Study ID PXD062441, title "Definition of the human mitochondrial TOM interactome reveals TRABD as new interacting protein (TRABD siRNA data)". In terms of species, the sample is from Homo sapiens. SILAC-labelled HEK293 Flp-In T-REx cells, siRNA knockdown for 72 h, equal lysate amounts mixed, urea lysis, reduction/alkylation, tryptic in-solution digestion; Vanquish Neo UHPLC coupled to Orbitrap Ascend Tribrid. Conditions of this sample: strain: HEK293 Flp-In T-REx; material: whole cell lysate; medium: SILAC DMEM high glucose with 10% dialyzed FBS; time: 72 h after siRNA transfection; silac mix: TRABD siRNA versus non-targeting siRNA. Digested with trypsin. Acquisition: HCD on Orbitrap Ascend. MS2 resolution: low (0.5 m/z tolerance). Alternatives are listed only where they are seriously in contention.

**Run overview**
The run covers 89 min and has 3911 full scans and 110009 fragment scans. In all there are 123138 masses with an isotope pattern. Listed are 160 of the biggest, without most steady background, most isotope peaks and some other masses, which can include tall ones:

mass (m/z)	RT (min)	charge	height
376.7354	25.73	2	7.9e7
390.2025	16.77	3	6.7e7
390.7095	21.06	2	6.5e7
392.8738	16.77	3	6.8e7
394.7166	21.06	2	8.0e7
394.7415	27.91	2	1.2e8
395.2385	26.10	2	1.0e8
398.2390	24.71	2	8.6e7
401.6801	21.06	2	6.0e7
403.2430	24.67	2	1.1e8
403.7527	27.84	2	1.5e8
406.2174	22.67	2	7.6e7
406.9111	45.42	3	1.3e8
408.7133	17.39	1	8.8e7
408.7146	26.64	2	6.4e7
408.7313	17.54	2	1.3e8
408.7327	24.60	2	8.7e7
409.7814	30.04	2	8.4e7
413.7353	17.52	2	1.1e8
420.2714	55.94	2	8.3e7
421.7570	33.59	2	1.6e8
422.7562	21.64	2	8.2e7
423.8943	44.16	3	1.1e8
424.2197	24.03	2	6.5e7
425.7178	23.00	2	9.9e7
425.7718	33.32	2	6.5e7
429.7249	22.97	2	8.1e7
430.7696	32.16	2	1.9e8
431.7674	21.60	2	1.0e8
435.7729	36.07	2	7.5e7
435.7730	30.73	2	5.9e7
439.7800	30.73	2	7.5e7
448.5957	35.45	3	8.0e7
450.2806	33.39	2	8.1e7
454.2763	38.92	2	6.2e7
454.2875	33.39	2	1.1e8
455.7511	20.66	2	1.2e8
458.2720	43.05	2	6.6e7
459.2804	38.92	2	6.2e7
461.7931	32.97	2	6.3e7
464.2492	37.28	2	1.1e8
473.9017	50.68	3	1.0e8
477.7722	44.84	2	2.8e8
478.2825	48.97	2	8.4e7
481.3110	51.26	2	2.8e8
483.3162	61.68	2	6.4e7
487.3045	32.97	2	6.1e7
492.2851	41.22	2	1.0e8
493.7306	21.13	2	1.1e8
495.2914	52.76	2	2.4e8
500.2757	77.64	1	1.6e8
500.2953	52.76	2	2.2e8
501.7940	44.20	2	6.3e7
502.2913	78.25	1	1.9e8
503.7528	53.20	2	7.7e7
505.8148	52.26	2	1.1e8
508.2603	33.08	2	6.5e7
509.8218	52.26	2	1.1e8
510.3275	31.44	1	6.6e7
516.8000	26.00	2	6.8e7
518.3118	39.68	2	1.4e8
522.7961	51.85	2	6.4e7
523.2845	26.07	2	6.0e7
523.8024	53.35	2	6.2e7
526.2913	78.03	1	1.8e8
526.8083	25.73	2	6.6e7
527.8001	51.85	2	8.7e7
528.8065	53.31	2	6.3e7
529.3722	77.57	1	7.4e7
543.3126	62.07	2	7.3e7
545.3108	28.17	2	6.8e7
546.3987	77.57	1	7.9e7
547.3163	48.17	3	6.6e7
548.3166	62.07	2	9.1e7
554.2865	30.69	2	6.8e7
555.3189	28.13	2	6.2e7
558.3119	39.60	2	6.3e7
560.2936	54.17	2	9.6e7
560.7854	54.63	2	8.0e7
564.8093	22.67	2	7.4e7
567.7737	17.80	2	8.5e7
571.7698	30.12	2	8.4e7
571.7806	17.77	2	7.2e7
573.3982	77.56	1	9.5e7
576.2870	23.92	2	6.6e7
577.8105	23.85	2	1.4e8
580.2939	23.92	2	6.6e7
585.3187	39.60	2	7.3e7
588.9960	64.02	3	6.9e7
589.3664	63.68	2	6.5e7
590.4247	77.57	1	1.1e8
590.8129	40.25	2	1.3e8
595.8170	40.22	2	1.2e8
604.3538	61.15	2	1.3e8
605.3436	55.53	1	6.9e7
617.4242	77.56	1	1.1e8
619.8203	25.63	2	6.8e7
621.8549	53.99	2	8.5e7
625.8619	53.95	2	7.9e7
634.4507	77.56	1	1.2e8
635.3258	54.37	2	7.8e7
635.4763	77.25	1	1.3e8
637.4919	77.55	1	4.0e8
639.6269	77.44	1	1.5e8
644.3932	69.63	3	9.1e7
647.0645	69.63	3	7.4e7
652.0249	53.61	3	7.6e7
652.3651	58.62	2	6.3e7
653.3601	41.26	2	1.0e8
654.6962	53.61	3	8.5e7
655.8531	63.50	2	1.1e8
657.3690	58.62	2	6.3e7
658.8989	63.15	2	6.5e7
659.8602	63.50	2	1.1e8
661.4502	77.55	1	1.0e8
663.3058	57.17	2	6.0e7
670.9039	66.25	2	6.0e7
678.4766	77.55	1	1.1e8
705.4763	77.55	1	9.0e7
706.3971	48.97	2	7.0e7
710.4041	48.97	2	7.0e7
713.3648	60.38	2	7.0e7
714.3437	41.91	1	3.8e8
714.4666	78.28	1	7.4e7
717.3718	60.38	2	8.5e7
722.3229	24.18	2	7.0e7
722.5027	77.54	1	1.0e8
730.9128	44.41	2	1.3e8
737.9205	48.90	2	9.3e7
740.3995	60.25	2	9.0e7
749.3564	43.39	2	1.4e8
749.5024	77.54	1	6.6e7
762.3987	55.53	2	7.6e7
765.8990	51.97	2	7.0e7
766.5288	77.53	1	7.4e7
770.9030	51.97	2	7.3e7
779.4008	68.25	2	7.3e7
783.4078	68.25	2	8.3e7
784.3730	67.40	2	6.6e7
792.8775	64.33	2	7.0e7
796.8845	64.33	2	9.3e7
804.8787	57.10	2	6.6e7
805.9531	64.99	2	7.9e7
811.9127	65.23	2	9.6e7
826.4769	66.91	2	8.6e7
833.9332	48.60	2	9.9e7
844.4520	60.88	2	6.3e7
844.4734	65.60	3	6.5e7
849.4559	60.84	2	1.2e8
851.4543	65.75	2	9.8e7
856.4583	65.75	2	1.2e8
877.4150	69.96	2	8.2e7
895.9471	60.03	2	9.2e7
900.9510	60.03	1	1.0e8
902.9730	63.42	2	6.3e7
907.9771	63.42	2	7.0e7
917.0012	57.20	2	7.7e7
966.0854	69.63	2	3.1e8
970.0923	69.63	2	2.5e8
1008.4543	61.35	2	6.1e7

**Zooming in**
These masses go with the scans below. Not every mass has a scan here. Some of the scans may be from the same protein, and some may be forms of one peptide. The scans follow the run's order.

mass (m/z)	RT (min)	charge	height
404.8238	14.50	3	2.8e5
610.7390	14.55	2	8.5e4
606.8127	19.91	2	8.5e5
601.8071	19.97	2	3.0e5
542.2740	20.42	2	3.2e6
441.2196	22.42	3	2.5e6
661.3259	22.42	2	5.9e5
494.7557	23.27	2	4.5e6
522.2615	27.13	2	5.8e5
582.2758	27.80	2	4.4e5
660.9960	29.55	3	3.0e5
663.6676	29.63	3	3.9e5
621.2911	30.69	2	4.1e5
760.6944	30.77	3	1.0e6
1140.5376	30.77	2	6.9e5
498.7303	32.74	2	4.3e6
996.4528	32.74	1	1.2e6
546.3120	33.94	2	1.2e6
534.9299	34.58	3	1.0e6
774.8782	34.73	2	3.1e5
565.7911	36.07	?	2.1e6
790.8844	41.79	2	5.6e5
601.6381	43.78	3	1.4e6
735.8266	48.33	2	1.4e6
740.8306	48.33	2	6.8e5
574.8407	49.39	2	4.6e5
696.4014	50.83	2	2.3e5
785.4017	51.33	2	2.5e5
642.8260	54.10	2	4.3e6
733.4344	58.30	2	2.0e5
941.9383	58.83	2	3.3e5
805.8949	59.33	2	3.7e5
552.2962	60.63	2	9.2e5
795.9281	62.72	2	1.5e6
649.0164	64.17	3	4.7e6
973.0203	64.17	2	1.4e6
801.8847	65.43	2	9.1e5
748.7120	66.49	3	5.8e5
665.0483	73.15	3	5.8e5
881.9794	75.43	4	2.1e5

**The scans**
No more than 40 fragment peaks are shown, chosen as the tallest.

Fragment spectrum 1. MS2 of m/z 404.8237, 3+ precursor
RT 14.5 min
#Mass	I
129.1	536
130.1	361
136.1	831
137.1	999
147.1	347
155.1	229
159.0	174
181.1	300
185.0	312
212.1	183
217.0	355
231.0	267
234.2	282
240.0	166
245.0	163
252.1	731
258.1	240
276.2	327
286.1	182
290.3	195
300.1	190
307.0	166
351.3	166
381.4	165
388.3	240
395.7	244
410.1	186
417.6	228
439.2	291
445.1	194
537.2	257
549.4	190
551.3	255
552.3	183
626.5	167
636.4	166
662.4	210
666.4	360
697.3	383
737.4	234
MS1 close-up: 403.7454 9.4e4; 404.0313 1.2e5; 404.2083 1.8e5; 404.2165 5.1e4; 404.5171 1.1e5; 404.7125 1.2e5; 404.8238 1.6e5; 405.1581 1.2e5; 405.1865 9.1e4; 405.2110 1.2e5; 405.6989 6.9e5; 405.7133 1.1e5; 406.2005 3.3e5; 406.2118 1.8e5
Interpreted peaks: 129.1 = y1-H2O, 147.1 = y1, 307.0 = y2, 381.4 = y8+++, 417.6 = y6++, 537.2 = y4, 697.3 = y5
Ranking:
#1 AC[Carbamidomethyl]FHC[Carbamidomethyl]ETC[Carbamidomethyl]K | 99%
Protein: LIM and SH3 domain protein 1 (LASP1, Q14847)

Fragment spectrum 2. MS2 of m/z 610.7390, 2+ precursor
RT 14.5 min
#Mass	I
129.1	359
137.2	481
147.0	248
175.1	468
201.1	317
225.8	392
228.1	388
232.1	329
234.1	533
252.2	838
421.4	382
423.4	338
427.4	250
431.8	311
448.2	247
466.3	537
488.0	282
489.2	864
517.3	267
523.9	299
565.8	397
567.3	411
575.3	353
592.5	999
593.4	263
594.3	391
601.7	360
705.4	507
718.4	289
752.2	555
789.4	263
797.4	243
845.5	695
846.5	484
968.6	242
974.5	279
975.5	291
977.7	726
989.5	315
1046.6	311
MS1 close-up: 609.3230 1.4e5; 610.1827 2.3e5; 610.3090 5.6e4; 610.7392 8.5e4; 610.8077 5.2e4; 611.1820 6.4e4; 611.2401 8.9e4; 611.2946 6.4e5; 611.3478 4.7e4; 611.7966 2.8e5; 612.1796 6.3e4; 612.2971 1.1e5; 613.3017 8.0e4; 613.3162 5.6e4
Interpreted peaks: 137.2 = y1-H2O, 232.1 = b2, 575.3 = y8++, 601.7 = p-H2O++, 705.4 = y5, 989.5 = y7
Ranking:
#1 AC[Carbamidomethyl]FHC[Carbamidomethyl]ETC[Carbamidomethyl]K[Label:13C(6)15N(2)] | 65%
Protein: LIM and SH3 domain protein 1 (LASP1, Q14847), if the peptide is right

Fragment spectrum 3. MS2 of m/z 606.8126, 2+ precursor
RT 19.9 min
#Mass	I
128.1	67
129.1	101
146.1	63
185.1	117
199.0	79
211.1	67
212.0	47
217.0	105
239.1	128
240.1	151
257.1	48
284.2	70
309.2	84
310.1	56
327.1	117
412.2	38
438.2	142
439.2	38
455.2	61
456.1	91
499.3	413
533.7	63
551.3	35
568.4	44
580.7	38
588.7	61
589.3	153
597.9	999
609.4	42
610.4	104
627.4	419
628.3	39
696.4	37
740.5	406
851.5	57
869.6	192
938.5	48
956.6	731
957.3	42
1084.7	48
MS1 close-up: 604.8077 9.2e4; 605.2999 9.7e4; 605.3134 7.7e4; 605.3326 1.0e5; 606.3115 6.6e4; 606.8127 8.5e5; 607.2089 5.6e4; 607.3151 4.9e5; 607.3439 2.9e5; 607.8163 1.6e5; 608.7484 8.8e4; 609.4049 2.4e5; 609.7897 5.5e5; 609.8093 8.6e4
Interpreted peaks: 185.1 = y1, 239.1 = b2-H2O, 240.1 = b2-NH3, 257.1 = b2, 284.2 = y2, 327.1 = b3-NH3, 412.2 = y3, 455.2 = b4-H2O, 456.1 = b4-NH3, 499.3 = y4, 568.4 = b5-H2O, 597.9 = p-H2O++, 609.4 = y5-H2O, 610.4 = y5-NH3, 627.4 = y5, 628.3 = y5 iso1, 696.4 = b6-H2O, 740.5 = y6, 851.5 = y7-H2O, 869.6 = y7, 938.5 = y8-H2O, 956.6 = y8, 1084.7 = y9
Ranking:
#1 QQSELQSQVR[Label:13C(6)15N(4)] | 99%
Protein: LIM and SH3 domain protein 1 (LASP1, Q14847)

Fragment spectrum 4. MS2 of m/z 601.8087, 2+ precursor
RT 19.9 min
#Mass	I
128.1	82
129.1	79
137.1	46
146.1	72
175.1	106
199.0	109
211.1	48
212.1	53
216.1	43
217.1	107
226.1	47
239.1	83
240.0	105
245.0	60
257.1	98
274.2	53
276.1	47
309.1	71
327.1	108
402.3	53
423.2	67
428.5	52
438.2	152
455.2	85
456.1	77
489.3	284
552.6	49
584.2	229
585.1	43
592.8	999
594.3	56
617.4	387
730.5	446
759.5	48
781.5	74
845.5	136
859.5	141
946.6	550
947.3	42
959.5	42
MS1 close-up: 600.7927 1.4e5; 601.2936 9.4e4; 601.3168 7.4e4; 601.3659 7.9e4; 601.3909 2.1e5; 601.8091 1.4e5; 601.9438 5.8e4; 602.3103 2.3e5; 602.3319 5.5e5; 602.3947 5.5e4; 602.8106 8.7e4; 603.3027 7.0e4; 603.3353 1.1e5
Against scan 3, this peptide measures about 10.01 Da lighter. The peaks in common include that scan's b2. Shifted by that mass: scan 3's y1 to 175.1, y2 to 274.2, y3 to 402.3, y4 to 489.3, y5 to 617.4.
Interpreted peaks: 175.1 = y1, 239.1 = b2-H2O, 240.0 = b2-NH3, 257.1 = b2, 274.2 = y2, 327.1 = b3-NH3, 402.3 = y3, 455.2 = b4-H2O, 489.3 = y4, 592.8 = p-H2O++, 617.4 = y5, 730.5 = y6, 859.5 = y7, 946.6 = y8
Ranking:
#1 QQSELQSQVR | 99%
Protein: LIM and SH3 domain protein 1 (LASP1, Q14847)

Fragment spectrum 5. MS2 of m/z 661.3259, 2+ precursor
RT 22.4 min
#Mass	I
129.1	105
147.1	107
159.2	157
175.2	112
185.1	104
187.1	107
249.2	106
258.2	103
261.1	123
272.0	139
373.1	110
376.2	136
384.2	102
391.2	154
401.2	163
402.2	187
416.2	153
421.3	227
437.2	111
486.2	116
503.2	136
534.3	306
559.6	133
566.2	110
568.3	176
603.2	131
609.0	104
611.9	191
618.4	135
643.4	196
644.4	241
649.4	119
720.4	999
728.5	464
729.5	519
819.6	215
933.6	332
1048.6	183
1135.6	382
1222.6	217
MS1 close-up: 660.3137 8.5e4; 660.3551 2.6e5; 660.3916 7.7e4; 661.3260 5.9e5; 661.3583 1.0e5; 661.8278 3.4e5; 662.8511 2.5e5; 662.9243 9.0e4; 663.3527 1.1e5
Interpreted peaks: 159.2 = a2, 187.1 = b2, 421.3 = y3, 486.2 = b5-NH3, 503.2 = b5, 534.3 = y4, 568.3 = y10++, 611.9 = y11++, 649.4 = y5, 720.4 = y6, 819.6 = y7, 933.6 = y8, 1048.6 = y9, 1135.6 = y10, 1222.6 = y11
Ranking:
#1 VSSDNVADLHEK[Label:13C(6)15N(2)] | 99%
Protein: Proteasome subunit beta type-5 (PSMB5, P28074)

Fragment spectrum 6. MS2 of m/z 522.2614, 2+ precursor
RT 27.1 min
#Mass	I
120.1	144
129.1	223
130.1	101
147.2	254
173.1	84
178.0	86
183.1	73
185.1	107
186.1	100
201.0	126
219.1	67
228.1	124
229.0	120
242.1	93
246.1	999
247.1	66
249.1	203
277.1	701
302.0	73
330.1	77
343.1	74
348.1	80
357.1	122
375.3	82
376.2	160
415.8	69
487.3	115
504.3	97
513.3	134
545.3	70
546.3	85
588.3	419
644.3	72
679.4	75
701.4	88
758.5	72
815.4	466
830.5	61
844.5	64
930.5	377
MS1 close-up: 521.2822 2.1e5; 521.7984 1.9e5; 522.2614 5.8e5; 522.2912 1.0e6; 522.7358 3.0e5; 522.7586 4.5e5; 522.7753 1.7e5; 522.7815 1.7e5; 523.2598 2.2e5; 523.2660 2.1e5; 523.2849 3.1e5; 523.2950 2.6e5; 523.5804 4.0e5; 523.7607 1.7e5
Interpreted peaks: 185.1 = y1, 201.0 = a2, 343.1 = b4, 487.3 = y4, 513.3 = p-H2O++, 588.3 = y5, 701.4 = y6, 758.5 = y7, 815.4 = y8, 930.5 = y9
Ranking:
#1 IDGGITGNMR[Label:13C(6)15N(4)] | 99%
Protein: Chromodomain-helicase-DNA-binding protein 4 (CHD4, Q14839)

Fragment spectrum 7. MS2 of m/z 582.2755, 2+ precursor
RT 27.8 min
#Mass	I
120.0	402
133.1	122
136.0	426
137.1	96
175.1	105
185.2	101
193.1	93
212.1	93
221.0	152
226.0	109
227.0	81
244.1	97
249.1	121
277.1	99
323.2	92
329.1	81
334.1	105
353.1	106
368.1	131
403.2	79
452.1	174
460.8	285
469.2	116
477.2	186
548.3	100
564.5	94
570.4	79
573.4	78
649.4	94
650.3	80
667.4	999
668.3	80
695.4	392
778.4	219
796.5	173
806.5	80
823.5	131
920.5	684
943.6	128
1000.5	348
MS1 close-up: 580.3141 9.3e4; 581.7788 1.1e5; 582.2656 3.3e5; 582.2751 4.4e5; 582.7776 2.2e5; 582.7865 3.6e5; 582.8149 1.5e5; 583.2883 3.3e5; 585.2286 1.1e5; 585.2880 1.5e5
Interpreted peaks: 120.0 = immonium F, 193.1 = a2, 212.1 = y2, 221.0 = b2, 323.2 = y3-H2O, 368.1 = b3, 469.2 = y4 or a4, 570.4 = y5, 573.4 = p-H2O++, 649.4 = y6-H2O, 667.4 = y6, 668.3 = y6 iso1, 695.4 = b6, 778.4 = y7-H2O, 796.5 = y7, 806.5 = b7-NH3, 823.5 = b7, 943.6 = y8, 1000.5 = y9
Ranking:
#1 YGFEPTQEGK[Label:13C(6)15N(2)] | 99%
Protein: Large ribosomal subunit protein mL41 (MRPL41, Q8IXM3)

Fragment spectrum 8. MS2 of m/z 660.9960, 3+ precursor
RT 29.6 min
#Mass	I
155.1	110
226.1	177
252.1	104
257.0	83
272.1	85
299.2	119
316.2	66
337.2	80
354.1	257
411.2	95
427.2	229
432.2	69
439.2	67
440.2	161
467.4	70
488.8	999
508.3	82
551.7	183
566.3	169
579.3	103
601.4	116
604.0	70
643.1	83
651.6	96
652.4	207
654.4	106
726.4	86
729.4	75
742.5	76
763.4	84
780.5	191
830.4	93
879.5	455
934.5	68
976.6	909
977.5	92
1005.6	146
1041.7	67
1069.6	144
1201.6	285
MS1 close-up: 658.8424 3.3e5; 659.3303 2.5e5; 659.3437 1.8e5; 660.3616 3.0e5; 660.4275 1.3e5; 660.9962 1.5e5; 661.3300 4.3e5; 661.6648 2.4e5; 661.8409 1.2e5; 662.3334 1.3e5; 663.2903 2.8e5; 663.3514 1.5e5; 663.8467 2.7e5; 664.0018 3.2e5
Interpreted peaks: 299.2 = b3, 411.2 = y3, 427.2 = b4, 439.2 = b8++, 440.2 = y7++, 488.8 = y8++, 508.3 = y4-H2O, 551.7 = b11++, 601.4 = y11++, 652.4 = b6, 654.4 = y5, 729.4 = y13++, 763.4 = b7-NH3, 780.5 = b7, 879.5 = y7, 976.6 = y8, 977.5 = y8 iso1, 1005.6 = b10, 1201.6 = y11
Ranking:
#1 IGQQPQQPGAPPQQDYTK | 99%
Protein: Far upstream element-binding protein 2 (KHSRP, Q92945)

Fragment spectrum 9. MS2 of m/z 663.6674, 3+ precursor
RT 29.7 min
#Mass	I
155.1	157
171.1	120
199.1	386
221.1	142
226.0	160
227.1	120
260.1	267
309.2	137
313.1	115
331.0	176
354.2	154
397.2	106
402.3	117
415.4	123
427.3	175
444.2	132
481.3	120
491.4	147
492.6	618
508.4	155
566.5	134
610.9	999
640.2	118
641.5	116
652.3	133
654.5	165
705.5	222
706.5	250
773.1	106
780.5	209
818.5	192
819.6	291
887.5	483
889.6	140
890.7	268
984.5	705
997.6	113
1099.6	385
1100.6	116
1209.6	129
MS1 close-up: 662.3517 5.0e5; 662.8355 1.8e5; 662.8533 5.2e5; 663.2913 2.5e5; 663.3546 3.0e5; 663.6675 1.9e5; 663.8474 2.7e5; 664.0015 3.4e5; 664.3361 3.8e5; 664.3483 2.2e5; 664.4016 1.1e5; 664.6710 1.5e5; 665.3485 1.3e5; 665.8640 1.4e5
Relative to scan 8, this peptide measures about 8.01 Da heavier. Shared peaks include that scan's b4, b6 and b7. Shifted by that mass, divided by the ion's charge: scan 8's y7 to 887.5, y7++ to 444.2, y8 to 984.5, y8++ to 492.6, y11 to 1209.6.
Interpreted peaks: 155.1 = y1, 171.1 = b2, 402.3 = y3-NH3, 427.3 = b4, 444.2 = y7++, 492.6 = y8++, 652.3 = b6, 773.1 = y14-H2O++, 780.5 = b7, 887.5 = y7, 984.5 = y8, 1209.6 = y11
Ranking:
#1 IGQQPQQPGAPPQQDYTK[Label:13C(6)15N(2)] | 90%
Protein: Far upstream element-binding protein 2 (KHSRP, Q92945)

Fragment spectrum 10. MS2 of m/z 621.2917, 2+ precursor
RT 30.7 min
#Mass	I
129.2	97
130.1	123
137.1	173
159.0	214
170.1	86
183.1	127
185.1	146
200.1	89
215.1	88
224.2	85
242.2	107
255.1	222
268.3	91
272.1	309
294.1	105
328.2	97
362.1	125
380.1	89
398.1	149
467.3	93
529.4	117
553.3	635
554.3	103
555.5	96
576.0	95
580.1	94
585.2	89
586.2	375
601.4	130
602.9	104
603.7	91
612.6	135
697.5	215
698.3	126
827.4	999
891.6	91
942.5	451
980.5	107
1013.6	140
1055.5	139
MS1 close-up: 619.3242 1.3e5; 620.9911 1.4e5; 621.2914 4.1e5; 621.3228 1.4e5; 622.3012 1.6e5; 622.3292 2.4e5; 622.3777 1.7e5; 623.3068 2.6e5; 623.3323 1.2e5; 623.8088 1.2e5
Interpreted peaks: 185.1 = y1, 272.1 = a2, 601.4 = y5, 612.6 = p-H2O++, 827.4 = y7, 942.5 = y8, 1055.5 = y9
Ranking:
#1 WLDPENSTNR[Label:13C(6)15N(4)] | 99%
Protein: Protein ecdysoneless homolog (ECD, O95905)

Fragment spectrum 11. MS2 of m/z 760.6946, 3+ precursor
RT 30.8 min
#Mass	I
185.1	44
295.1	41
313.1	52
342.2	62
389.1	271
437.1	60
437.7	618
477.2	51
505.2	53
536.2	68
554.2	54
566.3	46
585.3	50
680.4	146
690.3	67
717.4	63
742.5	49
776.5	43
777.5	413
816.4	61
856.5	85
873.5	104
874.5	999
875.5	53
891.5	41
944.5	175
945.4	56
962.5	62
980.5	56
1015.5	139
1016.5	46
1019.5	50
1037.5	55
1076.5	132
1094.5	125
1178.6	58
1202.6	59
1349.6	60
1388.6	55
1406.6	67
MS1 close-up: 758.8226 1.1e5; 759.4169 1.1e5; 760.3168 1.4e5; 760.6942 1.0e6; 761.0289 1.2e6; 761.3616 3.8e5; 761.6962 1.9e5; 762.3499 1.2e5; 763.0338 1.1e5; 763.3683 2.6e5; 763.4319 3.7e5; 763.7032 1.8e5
Interpreted peaks: 185.1 = y1, 389.1 = y9++, 437.7 = y10++, 536.2 = b9-H2O, 554.2 = b9, 566.3 = y6, 680.4 = y8, 690.3 = b11-H2O, 777.5 = y9, 856.5 = y10-H2O, 874.5 = y10, 875.5 = y10 iso1, 891.5 = b14-H2O, 962.5 = b15-H2O, 980.5 = b15, 1019.5 = b16-H2O, 1037.5 = b16, 1076.5 = b17-H2O, 1094.5 = b17, 1388.6 = b20-H2O, 1406.6 = b20
Ranking:
#1 GGGGPGGGGPGGGSAGGPSQPPGGGGPGIR[Label:13C(6)15N(4)] | 90%
Protein: Far upstream element-binding protein 2 (KHSRP, Q92945)

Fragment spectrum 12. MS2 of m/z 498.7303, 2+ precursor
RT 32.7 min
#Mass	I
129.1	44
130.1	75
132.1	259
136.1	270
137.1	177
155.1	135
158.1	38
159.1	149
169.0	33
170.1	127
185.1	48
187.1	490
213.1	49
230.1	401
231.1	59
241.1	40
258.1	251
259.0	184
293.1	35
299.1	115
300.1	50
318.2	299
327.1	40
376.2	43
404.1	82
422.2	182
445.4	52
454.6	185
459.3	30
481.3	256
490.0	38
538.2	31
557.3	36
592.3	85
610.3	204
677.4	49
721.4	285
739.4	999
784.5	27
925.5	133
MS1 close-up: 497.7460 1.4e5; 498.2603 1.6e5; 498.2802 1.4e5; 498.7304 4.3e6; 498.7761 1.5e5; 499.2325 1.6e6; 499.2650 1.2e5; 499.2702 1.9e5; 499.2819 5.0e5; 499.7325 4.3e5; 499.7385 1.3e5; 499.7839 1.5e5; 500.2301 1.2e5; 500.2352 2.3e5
Interpreted peaks: 136.1 = immonium Y, 155.1 = y1, 159.1 = immonium W, 230.1 = a2, 258.1 = b2, 318.2 = y2, 481.3 = y3, 490.0 = p-H2O++, 592.3 = y4-H2O, 610.3 = y4, 721.4 = y5-H2O, 739.4 = y5, 925.5 = y6
Ranking:
#1 AWEEYYK[Label:13C(6)15N(2)] | 99%
Protein: Far upstream element-binding protein 2 (KHSRP, Q92945) (or a close relative)

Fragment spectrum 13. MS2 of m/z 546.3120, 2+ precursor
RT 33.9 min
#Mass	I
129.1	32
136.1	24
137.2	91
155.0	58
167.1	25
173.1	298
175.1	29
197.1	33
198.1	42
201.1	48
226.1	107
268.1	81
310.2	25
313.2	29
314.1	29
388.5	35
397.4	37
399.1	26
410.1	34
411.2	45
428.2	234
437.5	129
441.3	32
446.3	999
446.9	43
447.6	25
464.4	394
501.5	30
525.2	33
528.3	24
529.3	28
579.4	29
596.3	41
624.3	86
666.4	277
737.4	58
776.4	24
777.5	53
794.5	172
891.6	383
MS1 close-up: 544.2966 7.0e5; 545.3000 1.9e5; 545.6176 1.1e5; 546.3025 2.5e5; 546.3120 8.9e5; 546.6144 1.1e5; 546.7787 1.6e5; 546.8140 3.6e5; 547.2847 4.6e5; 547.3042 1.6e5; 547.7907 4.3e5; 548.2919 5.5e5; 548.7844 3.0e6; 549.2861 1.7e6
Interpreted peaks: 137.2 = y1-H2O, 155.0 = y1, 173.1 = a2, 201.1 = b2, 268.1 = y2, 437.5 = y8-H2O++, 446.3 = y8++ or y4-H2O, 464.4 = y4, 579.4 = y5, 666.4 = y6, 776.4 = y7-H2O, 777.5 = y7-NH3, 794.5 = y7, 891.6 = y8
Ranking:
#1 SLPQSDPVLK[Label:13C(6)15N(2)] | 99%
Protein: Glyoxalase domain-containing protein 4 (GLOD4, Q9HC38)

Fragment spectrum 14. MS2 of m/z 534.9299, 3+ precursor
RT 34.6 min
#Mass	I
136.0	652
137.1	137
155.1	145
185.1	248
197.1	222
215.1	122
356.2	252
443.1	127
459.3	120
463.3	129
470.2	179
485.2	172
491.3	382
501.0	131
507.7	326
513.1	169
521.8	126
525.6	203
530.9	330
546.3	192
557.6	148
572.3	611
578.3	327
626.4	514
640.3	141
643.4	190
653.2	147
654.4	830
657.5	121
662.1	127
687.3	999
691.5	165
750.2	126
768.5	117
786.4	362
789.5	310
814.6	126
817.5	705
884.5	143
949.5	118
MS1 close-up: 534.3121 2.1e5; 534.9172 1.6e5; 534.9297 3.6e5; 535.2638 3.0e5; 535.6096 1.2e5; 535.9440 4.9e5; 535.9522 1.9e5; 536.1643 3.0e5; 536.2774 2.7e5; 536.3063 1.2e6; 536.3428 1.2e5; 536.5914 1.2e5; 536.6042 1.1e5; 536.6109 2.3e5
Interpreted peaks: 136.0 = immonium Y, 185.1 = y1, 356.2 = y3, 463.3 = a5, 485.2 = y4, 491.3 = b5, 572.3 = y5, 626.4 = a6, 653.2 = b12++, 654.4 = b6, 687.3 = y6, 786.4 = y7, 817.5 = b7, 949.5 = y8
Ranking:
#1 R[Label:13C(6)15N(4)]GPGLYYVDSEGNR[Label:13C(6)15N(4)] | 99%
Protein: Proteasome subunit beta type-5 (PSMB5, P28074)

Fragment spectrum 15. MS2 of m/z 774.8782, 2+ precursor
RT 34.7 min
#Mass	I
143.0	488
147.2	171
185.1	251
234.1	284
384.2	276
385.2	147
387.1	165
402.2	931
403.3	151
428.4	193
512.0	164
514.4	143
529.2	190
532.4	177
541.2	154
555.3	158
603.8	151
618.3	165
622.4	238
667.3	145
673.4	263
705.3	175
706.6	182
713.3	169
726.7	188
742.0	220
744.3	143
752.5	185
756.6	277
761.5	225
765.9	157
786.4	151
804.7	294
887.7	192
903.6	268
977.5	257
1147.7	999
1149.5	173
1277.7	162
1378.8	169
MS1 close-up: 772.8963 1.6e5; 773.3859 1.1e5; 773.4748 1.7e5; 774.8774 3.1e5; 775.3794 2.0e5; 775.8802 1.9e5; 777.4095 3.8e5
Interpreted peaks: 143.0 = a1, 147.2 = y1, 234.1 = y2, 384.2 = y4-H2O, 387.1 = b3, 402.2 = y4, 403.3 = y4 iso1, 529.2 = b4-H2O, 618.3 = a5, 673.4 = y6, 765.9 = p-H2O++, 786.4 = y7-H2O, 804.7 = y7, 903.6 = y8, 1147.7 = b9, 1277.7 = y11, 1378.8 = y12
Ranking:
#1 [Carbamidomethyl]-LTDC[Carbamidomethyl]VVMRDPASK | 85%
Protein: Heterogeneous nuclear ribonucleoproteins A2/B1 (HNRNPA2B1, P22626)

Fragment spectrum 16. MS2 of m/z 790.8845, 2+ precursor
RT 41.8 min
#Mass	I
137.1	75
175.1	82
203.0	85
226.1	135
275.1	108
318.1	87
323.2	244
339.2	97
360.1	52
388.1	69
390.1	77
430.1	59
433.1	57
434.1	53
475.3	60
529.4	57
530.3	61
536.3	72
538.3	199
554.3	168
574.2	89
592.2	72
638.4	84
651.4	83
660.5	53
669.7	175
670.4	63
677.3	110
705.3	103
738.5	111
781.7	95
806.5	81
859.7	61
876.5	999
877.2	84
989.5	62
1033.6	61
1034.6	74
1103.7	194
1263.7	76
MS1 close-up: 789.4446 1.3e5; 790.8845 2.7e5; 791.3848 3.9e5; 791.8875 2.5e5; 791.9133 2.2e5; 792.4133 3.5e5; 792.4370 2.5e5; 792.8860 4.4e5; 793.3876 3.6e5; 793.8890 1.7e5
Interpreted peaks: 137.1 = y1-H2O, 175.1 = a2, 203.0 = b2, 226.1 = y2, 318.1 = b3, 323.2 = y3, 390.1 = y7++, 538.3 = y5, 574.2 = b6-H2O, 592.2 = b6, 651.4 = y6, 677.3 = a7, 705.3 = b7, 781.7 = p-H2O++, 876.5 = y8, 989.5 = y9, 1103.7 = y11, 1263.7 = y12
Ranking:
#1 MADC[Carbamidomethyl]GGLPQISQPAK[Label:13C(6)15N(2)] | 99%
Protein: Protein NDRG1 (NDRG1, Q92597)

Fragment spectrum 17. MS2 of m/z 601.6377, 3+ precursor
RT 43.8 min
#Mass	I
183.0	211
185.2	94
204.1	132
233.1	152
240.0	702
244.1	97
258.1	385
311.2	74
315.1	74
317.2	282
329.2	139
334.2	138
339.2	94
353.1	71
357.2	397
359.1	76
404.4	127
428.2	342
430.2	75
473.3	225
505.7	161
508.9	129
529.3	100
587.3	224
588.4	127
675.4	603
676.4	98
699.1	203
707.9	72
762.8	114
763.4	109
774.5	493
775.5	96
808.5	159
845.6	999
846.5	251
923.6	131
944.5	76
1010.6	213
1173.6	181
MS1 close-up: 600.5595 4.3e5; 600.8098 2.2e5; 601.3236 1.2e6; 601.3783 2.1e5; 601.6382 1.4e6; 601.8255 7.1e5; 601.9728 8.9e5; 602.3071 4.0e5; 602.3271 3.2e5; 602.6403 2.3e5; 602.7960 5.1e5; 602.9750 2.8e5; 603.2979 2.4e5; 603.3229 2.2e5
Interpreted peaks: 185.2 = y1, 233.1 = a2, 505.7 = y9++, 587.3 = y10++, 699.1 = y12-H2O++, 707.9 = y12++, 808.5 = y7, 845.6 = y14++, 923.6 = y8, 1010.6 = y9, 1173.6 = y10
Ranking:
#1 LFQQIYSDGSDEVK[Label:13C(6)15N(2)]R[Label:13C(6)15N(4)] | 99%
Protein: Protein SGT1 homolog (SUGT1, Q9Y2Z0)

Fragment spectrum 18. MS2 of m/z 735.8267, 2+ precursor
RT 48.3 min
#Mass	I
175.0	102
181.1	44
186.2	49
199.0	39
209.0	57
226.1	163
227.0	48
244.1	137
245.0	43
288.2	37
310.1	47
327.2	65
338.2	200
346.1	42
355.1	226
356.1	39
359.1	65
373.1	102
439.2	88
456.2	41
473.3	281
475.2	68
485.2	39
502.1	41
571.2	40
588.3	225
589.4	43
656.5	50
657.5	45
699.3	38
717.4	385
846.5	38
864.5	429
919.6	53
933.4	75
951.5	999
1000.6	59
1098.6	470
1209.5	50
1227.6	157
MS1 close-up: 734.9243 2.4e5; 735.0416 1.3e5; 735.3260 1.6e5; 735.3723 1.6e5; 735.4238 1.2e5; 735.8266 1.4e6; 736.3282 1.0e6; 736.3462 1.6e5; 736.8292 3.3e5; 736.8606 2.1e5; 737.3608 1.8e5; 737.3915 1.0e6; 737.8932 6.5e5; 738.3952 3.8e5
Interpreted peaks: 175.0 = y1, 226.1 = b2-H2O, 244.1 = b2, 288.2 = y2, 355.1 = b3-H2O, 373.1 = b3, 456.2 = y4-NH3, 473.3 = y4, 502.1 = b4-H2O, 571.2 = y5-NH3, 588.3 = y5, 589.4 = y5 iso1, 699.3 = y6-H2O, 717.4 = y6, 846.5 = y7-H2O, 864.5 = y7, 933.4 = y8-H2O, 951.5 = y8, 1098.6 = y9, 1209.5 = y10-H2O, 1227.6 = y10
Ranking:
#1 ENEFSFEDNAIR | 99%
Protein: Chromodomain-helicase-DNA-binding protein 4 (CHD4, Q14839) (or a close relative)

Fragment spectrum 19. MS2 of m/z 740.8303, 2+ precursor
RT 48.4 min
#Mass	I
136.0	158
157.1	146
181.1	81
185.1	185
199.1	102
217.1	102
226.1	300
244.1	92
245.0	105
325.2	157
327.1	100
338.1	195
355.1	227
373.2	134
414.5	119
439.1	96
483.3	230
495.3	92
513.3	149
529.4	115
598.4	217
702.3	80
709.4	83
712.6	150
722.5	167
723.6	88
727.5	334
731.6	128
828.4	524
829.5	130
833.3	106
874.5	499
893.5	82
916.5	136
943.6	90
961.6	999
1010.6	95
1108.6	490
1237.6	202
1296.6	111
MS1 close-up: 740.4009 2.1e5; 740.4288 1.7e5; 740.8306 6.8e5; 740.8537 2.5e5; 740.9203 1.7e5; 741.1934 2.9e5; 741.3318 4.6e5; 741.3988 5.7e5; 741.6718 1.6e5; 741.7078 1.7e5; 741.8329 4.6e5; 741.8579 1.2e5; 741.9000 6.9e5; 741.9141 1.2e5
Against scan 18, this peptide measures about 10.01 Da heavier. The peaks in common include scan 18's b2 and b3. Moved by the same mass: that scan's y1 to 185.1, y4 to 483.3, y5 to 598.4, y6 to 727.5, y7 to 874.5.
Interpreted peaks: 185.1 = y1, 226.1 = b2-H2O, 244.1 = b2, 355.1 = b3-H2O, 373.2 = b3, 483.3 = y4, 598.4 = y5, 709.4 = y6-H2O, 727.5 = y6, 874.5 = y7, 943.6 = y8-H2O, 961.6 = y8, 1108.6 = y9, 1237.6 = y10, 1296.6 = b11
Ranking:
#1 ENEFSFEDNAIR[Label:13C(6)15N(4)] | 99%
Protein: Chromodomain-helicase-DNA-binding protein 4 (CHD4, Q14839) (or a close relative)

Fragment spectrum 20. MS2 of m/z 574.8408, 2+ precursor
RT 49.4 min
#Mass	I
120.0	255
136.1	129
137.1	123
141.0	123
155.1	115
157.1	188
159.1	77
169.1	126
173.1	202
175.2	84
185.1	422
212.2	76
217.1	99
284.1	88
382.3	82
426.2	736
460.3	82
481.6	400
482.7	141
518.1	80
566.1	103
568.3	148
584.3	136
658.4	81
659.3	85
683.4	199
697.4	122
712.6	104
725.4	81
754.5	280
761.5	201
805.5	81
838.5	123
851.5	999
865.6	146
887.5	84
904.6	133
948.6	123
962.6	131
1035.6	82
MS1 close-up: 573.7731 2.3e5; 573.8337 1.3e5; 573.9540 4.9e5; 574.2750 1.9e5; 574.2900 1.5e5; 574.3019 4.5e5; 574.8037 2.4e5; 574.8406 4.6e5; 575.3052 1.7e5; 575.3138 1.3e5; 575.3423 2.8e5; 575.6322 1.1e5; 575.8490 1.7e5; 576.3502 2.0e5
Interpreted peaks: 155.1 = y1, 157.1 = a2, 185.1 = b2, 382.3 = y3, 426.2 = y8++, 481.6 = y4, 482.7 = y4 iso1, 566.1 = p-H2O++, 568.3 = y5, 683.4 = y6, 754.5 = y7, 851.5 = y8, 1035.6 = y10
Ranking:
#1 LALPADSVNIK[Label:13C(6)15N(2)] | 99%
Protein: Cullin-5 (CUL5, Q93034)

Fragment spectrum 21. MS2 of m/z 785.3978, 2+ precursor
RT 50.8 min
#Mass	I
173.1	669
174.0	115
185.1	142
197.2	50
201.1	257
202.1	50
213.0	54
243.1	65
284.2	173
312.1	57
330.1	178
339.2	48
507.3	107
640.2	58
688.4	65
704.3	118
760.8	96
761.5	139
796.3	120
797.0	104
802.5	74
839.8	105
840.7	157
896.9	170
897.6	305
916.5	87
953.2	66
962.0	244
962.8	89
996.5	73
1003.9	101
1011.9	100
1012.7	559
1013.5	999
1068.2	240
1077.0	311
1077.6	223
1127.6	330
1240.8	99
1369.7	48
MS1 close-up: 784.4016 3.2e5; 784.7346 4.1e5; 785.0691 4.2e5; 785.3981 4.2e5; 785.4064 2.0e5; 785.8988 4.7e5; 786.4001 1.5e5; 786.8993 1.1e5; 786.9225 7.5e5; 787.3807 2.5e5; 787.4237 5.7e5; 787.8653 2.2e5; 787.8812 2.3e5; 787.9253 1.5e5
Interpreted peaks: 173.1 = a2, 185.1 = y1, 201.1 = b2, 312.1 = b3-H2O, 330.1 = b3, 507.3 = y9++, 688.4 = y6, 802.5 = y7, 916.5 = y8, 996.5 = y9-NH3, 1013.5 = y9, 1127.6 = y10, 1240.8 = y11, 1369.7 = y12
Ranking:
#1 SLELNPNNSTAMLR[Label:13C(6)15N(4)] | 99%
Protein: Protein SGT1 homolog (SUGT1, Q9Y2Z0)

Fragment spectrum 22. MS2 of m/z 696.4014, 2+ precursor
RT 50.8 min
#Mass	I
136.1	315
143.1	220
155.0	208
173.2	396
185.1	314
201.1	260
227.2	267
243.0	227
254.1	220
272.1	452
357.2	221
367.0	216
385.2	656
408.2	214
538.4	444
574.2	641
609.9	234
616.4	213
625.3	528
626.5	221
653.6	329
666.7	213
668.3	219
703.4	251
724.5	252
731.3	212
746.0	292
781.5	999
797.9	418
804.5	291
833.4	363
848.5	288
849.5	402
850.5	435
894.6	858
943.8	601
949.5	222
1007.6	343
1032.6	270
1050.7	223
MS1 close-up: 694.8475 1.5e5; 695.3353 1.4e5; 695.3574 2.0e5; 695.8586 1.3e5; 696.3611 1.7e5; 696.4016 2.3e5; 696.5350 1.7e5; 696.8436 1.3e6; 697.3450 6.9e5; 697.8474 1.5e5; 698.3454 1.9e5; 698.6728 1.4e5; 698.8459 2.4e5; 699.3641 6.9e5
Interpreted peaks: 155.0 = y1, 173.2 = a2, 201.1 = b2, 254.1 = b3-H2O, 272.1 = b3, 357.2 = a4, 385.2 = b4, 538.4 = y5, 625.3 = y6, 626.5 = y6 iso1, 724.5 = y7, 781.5 = y8, 894.6 = y9, 1007.6 = y10
Ranking:
#1 EAALILGVSPTANK[Label:13C(6)15N(2)] | 99%
Protein: Mitochondrial import inner membrane translocase subunit TIM14 (DNAJC19, Q96DA6)

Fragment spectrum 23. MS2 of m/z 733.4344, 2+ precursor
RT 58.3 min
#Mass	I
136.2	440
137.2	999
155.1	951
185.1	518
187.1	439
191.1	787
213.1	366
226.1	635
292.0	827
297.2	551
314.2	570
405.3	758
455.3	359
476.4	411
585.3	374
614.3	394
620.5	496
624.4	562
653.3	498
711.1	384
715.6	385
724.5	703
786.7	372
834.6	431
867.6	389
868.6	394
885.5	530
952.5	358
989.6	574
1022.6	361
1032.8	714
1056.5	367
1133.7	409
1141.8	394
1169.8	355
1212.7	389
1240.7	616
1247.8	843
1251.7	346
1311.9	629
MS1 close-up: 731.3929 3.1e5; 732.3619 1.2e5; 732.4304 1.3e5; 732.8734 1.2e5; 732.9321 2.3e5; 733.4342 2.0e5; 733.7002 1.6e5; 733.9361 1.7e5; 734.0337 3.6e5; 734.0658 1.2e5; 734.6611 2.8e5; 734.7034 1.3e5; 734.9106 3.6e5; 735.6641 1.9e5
Interpreted peaks: 137.2 = y1-H2O, 155.1 = y1, 191.1 = a2, 226.1 = y2, 297.2 = y3, 620.5 = y6, 624.4 = y11++, 724.5 = p-H2O++, 786.7 = y7, 885.5 = y8, 1032.8 = y9, 1056.5 = b9, 1169.8 = b10, 1240.7 = b11, 1247.8 = y11
Ranking:
#1 AFSQFVR[Label:13C(6)15N(4)]PLIAAK[Label:13C(6)15N(2)] | 99%
Protein: Chromodomain-helicase-DNA-binding protein 4 (CHD4, Q14839)

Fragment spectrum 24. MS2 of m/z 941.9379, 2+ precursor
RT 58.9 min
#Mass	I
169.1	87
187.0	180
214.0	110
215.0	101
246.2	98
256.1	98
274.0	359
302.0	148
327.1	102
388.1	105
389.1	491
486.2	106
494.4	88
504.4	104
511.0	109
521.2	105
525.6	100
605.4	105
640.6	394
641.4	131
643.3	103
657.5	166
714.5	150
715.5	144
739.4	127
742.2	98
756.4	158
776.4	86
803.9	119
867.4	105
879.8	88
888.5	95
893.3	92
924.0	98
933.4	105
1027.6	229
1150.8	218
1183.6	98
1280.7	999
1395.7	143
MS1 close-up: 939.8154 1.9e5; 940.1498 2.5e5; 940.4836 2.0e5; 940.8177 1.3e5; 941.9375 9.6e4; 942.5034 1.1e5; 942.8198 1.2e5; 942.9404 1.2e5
Interpreted peaks: 246.2 = a2, 256.1 = b2-H2O, 274.0 = b2, 389.1 = b3, 525.6 = y4, 640.6 = y5, 739.4 = b7-H2O, 867.4 = y7, 1027.6 = y8, 1183.6 = y10, 1280.7 = y11, 1395.7 = y12
Ranking:
#1 SWDVDPGVC[Carbamidomethyl]NLDEQLK[Label:13C(6)15N(2)] | 99%
Protein: Microtubule-associated protein 1S (MAP1S, Q66K74)

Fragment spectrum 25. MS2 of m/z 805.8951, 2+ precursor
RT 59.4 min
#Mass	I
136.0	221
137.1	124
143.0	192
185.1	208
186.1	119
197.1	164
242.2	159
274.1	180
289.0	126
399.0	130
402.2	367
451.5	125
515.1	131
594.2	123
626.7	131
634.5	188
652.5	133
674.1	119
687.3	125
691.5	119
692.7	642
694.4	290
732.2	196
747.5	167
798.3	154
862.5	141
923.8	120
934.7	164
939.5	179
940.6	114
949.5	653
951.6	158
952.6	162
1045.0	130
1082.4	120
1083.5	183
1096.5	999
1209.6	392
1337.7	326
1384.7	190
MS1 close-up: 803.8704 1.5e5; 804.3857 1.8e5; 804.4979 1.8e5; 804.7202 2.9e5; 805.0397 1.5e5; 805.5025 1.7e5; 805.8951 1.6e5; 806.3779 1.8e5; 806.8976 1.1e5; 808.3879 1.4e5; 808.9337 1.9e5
Interpreted peaks: 136.0 = immonium Y, 185.1 = y1, 274.1 = b2, 402.2 = b3, 634.5 = y5 or a5, 747.5 = y6, 862.5 = y7, 949.5 = y8, 1096.5 = y9, 1209.6 = y10, 1337.7 = y11
Ranking:
#1 LC[Carbamidomethyl]QIFSDLNATYR[Label:13C(6)15N(4)] | 99%
Protein: U2 snRNP-associated SURP motif-containing protein (U2SURP, O15042)

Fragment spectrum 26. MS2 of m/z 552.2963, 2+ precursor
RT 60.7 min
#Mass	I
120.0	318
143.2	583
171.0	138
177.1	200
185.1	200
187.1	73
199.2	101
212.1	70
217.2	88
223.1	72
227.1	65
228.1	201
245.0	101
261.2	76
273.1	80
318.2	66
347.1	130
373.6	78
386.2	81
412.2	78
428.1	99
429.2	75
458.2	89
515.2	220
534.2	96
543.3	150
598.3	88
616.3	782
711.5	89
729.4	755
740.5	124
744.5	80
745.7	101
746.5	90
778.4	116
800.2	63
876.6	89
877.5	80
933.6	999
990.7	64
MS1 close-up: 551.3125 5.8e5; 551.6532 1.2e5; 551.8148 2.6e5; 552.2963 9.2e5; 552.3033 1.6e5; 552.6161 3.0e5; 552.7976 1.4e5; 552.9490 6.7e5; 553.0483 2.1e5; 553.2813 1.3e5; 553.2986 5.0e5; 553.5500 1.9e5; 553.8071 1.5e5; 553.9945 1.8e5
Interpreted peaks: 120.0 = immonium F, 143.2 = a2, 171.0 = b2, 185.1 = y1, 228.1 = b3, 347.1 = a4, 428.1 = y3, 515.2 = y4, 543.3 = p-H2O++, 598.3 = y5-H2O, 616.3 = y5, 711.5 = y6-H2O, 729.4 = y6, 876.6 = y7, 933.6 = y8
Ranking:
#1 GIGFLTSGWR[Label:13C(6)15N(4)] | 99%
Protein: Large ribosomal subunit protein mL41 (MRPL41, Q8IXM3)

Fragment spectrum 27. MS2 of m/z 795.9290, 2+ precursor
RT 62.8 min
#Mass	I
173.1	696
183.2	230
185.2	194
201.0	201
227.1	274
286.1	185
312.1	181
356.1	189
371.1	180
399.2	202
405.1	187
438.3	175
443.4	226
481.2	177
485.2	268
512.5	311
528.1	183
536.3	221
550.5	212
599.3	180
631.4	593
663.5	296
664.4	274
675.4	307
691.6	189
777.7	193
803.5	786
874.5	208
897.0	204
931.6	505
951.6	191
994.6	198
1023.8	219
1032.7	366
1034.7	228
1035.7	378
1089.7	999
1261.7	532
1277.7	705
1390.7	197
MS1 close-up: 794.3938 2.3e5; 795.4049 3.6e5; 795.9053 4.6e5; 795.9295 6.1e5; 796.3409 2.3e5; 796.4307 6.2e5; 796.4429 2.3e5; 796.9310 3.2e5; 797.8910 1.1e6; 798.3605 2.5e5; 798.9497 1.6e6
Interpreted peaks: 173.1 = a2, 183.2 = b2-H2O, 185.2 = y1, 201.0 = b2, 286.1 = y2, 371.1 = b4, 399.2 = y3, 512.5 = y4, 675.4 = y5, 803.5 = y7, 874.5 = y8, 931.6 = y9, 1032.7 = y10, 1089.7 = y11, 1277.7 = y13, 1390.7 = y14
Ranking:
#1 SIIGMGTGAGAYILTR[Label:13C(6)15N(4)] | 99%
Protein: Protein NDRG1 (NDRG1, Q92597)

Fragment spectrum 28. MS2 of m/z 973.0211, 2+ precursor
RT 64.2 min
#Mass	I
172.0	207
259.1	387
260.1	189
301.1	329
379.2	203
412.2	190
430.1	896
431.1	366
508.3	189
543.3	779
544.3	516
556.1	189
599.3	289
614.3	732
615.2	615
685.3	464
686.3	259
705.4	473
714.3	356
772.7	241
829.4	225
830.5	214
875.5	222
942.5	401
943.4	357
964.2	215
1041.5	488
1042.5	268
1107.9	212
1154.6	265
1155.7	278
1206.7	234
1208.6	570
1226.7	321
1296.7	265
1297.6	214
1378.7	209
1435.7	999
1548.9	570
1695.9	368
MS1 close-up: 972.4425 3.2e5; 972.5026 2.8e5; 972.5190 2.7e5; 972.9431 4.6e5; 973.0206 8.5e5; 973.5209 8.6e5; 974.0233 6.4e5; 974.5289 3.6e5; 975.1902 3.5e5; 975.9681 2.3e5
Interpreted peaks: 379.2 = b3-H2O, 964.2 = p-H2O++, 1208.6 = y10, 1378.7 = y12, 1435.7 = y13, 1548.9 = y14, 1695.9 = y15
Ranking:
#1 K[Label:13C(6)15N(2)]LFIGGLSFETTEESLR[Label:13C(6)15N(4)] | 90%
Protein: Heterogeneous nuclear ribonucleoproteins A2/B1 (HNRNPA2B1, P22626)

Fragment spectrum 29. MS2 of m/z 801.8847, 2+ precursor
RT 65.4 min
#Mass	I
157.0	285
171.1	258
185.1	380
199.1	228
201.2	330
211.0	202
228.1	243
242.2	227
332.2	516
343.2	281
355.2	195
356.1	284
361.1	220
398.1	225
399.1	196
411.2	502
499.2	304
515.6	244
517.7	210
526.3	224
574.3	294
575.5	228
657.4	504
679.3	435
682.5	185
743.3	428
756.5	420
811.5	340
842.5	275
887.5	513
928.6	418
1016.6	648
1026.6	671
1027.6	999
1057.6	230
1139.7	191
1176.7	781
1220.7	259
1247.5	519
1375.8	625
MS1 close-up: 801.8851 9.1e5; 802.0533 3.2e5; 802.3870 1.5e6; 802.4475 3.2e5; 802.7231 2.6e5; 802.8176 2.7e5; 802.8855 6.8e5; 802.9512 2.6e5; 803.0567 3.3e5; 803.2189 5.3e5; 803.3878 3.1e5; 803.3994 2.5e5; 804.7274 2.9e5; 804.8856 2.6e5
Interpreted peaks: 185.1 = y1, 211.0 = b2-NH3, 228.1 = b2, 356.1 = b3, 411.2 = y3, 526.3 = y4, 657.4 = y5, 756.5 = y6, 887.5 = y7, 1016.6 = y8, 1176.7 = y9, 1247.5 = y10, 1375.8 = y11
Ranking:
#1 VQQAC[Carbamidomethyl]EMVMDILR[Label:13C(6)15N(4)] | 99%
Protein: Far upstream element-binding protein 2 (KHSRP, Q92945)

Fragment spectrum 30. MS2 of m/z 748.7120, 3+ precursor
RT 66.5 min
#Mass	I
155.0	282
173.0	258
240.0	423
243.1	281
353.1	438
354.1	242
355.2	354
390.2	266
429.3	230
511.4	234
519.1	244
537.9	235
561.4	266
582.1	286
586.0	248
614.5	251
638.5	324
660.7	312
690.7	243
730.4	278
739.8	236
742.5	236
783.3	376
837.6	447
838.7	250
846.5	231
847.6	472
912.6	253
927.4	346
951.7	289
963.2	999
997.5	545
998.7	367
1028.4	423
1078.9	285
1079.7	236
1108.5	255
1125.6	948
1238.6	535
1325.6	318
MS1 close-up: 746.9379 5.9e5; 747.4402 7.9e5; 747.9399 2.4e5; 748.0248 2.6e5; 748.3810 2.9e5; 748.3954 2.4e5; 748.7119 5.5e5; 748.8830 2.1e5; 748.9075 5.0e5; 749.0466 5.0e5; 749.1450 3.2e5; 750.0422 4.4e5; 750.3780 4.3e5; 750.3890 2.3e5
Interpreted peaks: 355.2 = y3, 638.5 = y6, 660.7 = b11++, 783.3 = y14++, 912.6 = y16++, 963.2 = y17++, 1028.4 = y18++
Ranking:
#1 TSMTEEYR[Label:13C(6)15N(4)]VPDGMVGLIIGR[Label:13C(6)15N(4)] | 90%
Protein: Far upstream element-binding protein 2 (KHSRP, Q92945)

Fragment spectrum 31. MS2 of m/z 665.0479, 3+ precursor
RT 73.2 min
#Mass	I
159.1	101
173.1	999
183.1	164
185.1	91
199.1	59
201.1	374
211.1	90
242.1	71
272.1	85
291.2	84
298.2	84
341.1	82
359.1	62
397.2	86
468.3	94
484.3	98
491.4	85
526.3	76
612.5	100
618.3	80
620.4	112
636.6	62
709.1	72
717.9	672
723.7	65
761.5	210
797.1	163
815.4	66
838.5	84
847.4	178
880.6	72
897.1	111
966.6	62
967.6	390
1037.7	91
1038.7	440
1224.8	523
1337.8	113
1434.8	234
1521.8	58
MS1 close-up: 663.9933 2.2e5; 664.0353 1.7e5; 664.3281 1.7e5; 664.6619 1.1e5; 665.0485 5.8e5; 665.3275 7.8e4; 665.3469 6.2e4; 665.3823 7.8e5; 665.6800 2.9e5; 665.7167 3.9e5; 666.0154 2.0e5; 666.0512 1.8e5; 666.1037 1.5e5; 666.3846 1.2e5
Interpreted peaks: 159.1 = immonium W, 173.1 = a2, 183.1 = b2-H2O, 201.1 = b2, 291.2 = y2, 484.3 = y8++, 491.4 = y4, 620.4 = y5, 709.1 = y12-H2O++, 717.9 = y12++, 761.5 = y13++, 797.1 = y14++, 838.5 = y15-H2O++, 847.4 = y15++, 880.6 = y7, 897.1 = y16++, 967.6 = y8, 1038.7 = y9, 1224.8 = y10, 1337.8 = y11, 1434.8 = y12, 1521.8 = y13
Ranking:
#1 SLVTASPLWASFLESLK[Label:13C(6)15N(2)]K[Label:13C(6)15N(2)] | 99%
Protein: Protein ecdysoneless homolog (ECD, O95905)

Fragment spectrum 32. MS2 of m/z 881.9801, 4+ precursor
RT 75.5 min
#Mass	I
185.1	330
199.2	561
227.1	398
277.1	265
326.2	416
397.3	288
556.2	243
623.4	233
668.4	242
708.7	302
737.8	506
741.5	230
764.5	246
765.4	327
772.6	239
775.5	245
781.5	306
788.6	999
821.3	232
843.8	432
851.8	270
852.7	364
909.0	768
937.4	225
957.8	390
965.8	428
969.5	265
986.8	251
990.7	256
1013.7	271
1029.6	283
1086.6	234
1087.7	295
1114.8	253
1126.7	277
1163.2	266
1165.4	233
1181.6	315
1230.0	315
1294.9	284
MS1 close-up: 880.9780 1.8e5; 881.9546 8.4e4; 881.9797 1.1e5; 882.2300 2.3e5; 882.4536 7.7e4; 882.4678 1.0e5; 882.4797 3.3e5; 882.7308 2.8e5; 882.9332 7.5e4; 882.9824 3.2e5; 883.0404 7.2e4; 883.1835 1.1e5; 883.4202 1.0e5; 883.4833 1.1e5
Interpreted peaks: 199.2 = a2, 227.1 = b2, 326.2 = b3, 788.6 = y14++, 852.7 = y15++, 909.0 = y16++, 937.4 = b9, 965.8 = y17++, 986.8 = y26+++, 1029.6 = y8, 1086.6 = y19++, 1126.7 = y9, 1165.4 = y21++, 1230.0 = y22++, 1294.9 = y23++
Ranking:
#1 LLVLAGPC[Carbamidomethyl]LEETGELLLQTGGFSPHHFLQVLK[Label:13C(6)15N(2)] | 90%
Protein: Microtubule-associated protein 1S (MAP1S, Q66K74)

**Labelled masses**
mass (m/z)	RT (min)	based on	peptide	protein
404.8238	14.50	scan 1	AC[Carbamidomethyl]FHC[Carbamidomethyl]ETC[Carbamidomethyl]K	LASP1
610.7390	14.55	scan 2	AC[Carbamidomethyl]FHC[Carbamidomethyl]ETC[Carbamidomethyl]K[Label:13C(6)15N(2)] (uncertain)	LASP1, if the peptide is right
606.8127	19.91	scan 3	QQSELQSQVR[Label:13C(6)15N(4)]	LASP1
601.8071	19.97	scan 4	QQSELQSQVR	LASP1
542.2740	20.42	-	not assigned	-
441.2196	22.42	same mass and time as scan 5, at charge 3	VSSDNVADLHEK[Label:13C(6)15N(2)]	PSMB5
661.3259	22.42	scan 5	VSSDNVADLHEK[Label:13C(6)15N(2)]	PSMB5
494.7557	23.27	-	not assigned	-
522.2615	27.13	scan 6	IDGGITGNMR[Label:13C(6)15N(4)]	CHD4
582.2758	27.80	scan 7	YGFEPTQEGK[Label:13C(6)15N(2)]	MRPL41
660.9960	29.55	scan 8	IGQQPQQPGAPPQQDYTK	KHSRP
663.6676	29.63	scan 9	IGQQPQQPGAPPQQDYTK[Label:13C(6)15N(2)]	KHSRP
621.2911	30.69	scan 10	WLDPENSTNR[Label:13C(6)15N(4)]	ECD
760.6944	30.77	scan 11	GGGGPGGGGPGGGSAGGPSQPPGGGGPGIR[Label:13C(6)15N(4)]	KHSRP
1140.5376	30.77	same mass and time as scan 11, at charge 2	GGGGPGGGGPGGGSAGGPSQPPGGGGPGIR[Label:13C(6)15N(4)]	KHSRP
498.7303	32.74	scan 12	AWEEYYK[Label:13C(6)15N(2)]	KHSRP (or a close relative)
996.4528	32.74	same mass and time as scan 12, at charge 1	AWEEYYK[Label:13C(6)15N(2)]	KHSRP (or a close relative)
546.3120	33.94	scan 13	SLPQSDPVLK[Label:13C(6)15N(2)]	GLOD4
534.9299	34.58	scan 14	R[Label:13C(6)15N(4)]GPGLYYVDSEGNR[Label:13C(6)15N(4)]	PSMB5
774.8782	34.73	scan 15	[Carbamidomethyl]-LTDC[Carbamidomethyl]VVMRDPASK	HNRNPA2B1
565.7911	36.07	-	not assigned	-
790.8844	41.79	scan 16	MADC[Carbamidomethyl]GGLPQISQPAK[Label:13C(6)15N(2)]	NDRG1
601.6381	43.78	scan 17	LFQQIYSDGSDEVK[Label:13C(6)15N(2)]R[Label:13C(6)15N(4)]	SUGT1
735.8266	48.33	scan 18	ENEFSFEDNAIR	CHD4 (or a close relative)
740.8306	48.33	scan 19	ENEFSFEDNAIR[Label:13C(6)15N(4)]	CHD4 (or a close relative)
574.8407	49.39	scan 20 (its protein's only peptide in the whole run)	LALPADSVNIK[Label:13C(6)15N(2)]	CUL5 (rests on one peptide)
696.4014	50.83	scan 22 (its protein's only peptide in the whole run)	EAALILGVSPTANK[Label:13C(6)15N(2)]	DNAJC19 (rests on one peptide)
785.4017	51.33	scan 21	SLELNPNNSTAMLR[Label:13C(6)15N(4)]	SUGT1
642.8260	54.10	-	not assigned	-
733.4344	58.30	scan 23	AFSQFVR[Label:13C(6)15N(4)]PLIAAK[Label:13C(6)15N(2)]	CHD4
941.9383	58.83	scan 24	SWDVDPGVC[Carbamidomethyl]NLDEQLK[Label:13C(6)15N(2)]	MAP1S
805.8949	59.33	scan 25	LC[Carbamidomethyl]QIFSDLNATYR[Label:13C(6)15N(4)]	U2SURP
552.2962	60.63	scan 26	GIGFLTSGWR[Label:13C(6)15N(4)]	MRPL41
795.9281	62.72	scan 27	SIIGMGTGAGAYILTR[Label:13C(6)15N(4)]	NDRG1
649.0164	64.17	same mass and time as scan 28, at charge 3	K[Label:13C(6)15N(2)]LFIGGLSFETTEESLR[Label:13C(6)15N(4)]	HNRNPA2B1
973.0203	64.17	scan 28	K[Label:13C(6)15N(2)]LFIGGLSFETTEESLR[Label:13C(6)15N(4)]	HNRNPA2B1
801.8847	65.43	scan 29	VQQAC[Carbamidomethyl]EMVMDILR[Label:13C(6)15N(4)]	KHSRP
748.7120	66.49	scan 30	TSMTEEYR[Label:13C(6)15N(4)]VPDGMVGLIIGR[Label:13C(6)15N(4)]	KHSRP
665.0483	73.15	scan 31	SLVTASPLWASFLESLK[Label:13C(6)15N(2)]K[Label:13C(6)15N(2)]	ECD
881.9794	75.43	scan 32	LLVLAGPC[Carbamidomethyl]LEETGELLLQTGGFSPHHFLQVLK[Label:13C(6)15N(2)]	MAP1S

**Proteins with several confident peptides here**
- Scans 1, 3 and 4: 2 peptides of LIM and SH3 domain protein 1 (LASP1, Q14847). These scans cover residues 28-36 and 76-85 of its 261 residues. Scan 2 may belong here too.
- Scans 5 and 14: 2 peptides of Proteasome subunit beta type-5 (PSMB5, P28074). These scans cover residues 166-179 and 246-257 of its 263 residues.
- Scans 6, 18, 19 and 23: 3 peptides of Chromodomain-helicase-DNA-binding protein 4 (CHD4, Q14839). These scans cover residues 180-192, 818-829 and 1096-1105 of its 1912 residues. 1 of the peptides could also come from a close relative.
- Scans 7 and 26: 2 peptides of Large ribosomal subunit protein mL41 (MRPL41, Q8IXM3). These scans cover residues 40-49 and 117-126 of its 137 residues.
- Scans 8, 9, 11, 12, 29 and 30: 5 peptides of Far upstream element-binding protein 2 (KHSRP, Q92945). These scans cover residues 41-70, 143-162, 292-304, 621-627 and 629-646 of its 711 residues. 1 of the peptides could also come from a close relative.
- Scans 10 and 31: 2 peptides of Protein ecdysoneless homolog (ECD, O95905). These scans cover residues 128-137 and 325-342 of its 644 residues.
- Scans 15 and 28: 2 peptides of Heterogeneous nuclear ribonucleoproteins A2/B1 (HNRNPA2B1, P22626). These scans cover residues 22-38 and 47-59 of its 353 residues.
- Scans 16 and 27: 2 peptides of Protein NDRG1 (NDRG1, Q92597). These scans cover residues 133-148 and 286-300 of its 394 residues.
- Scans 17 and 21: 2 peptides of Protein SGT1 homolog (SUGT1, Q9Y2Z0). These scans cover residues 71-84 and 312-326 of its 365 residues.
- Scans 24 and 32: 2 peptides of Microtubule-associated protein 1S (MAP1S, Q66K74). These scans cover residues 43-58 and 114-145 of its 1059 residues.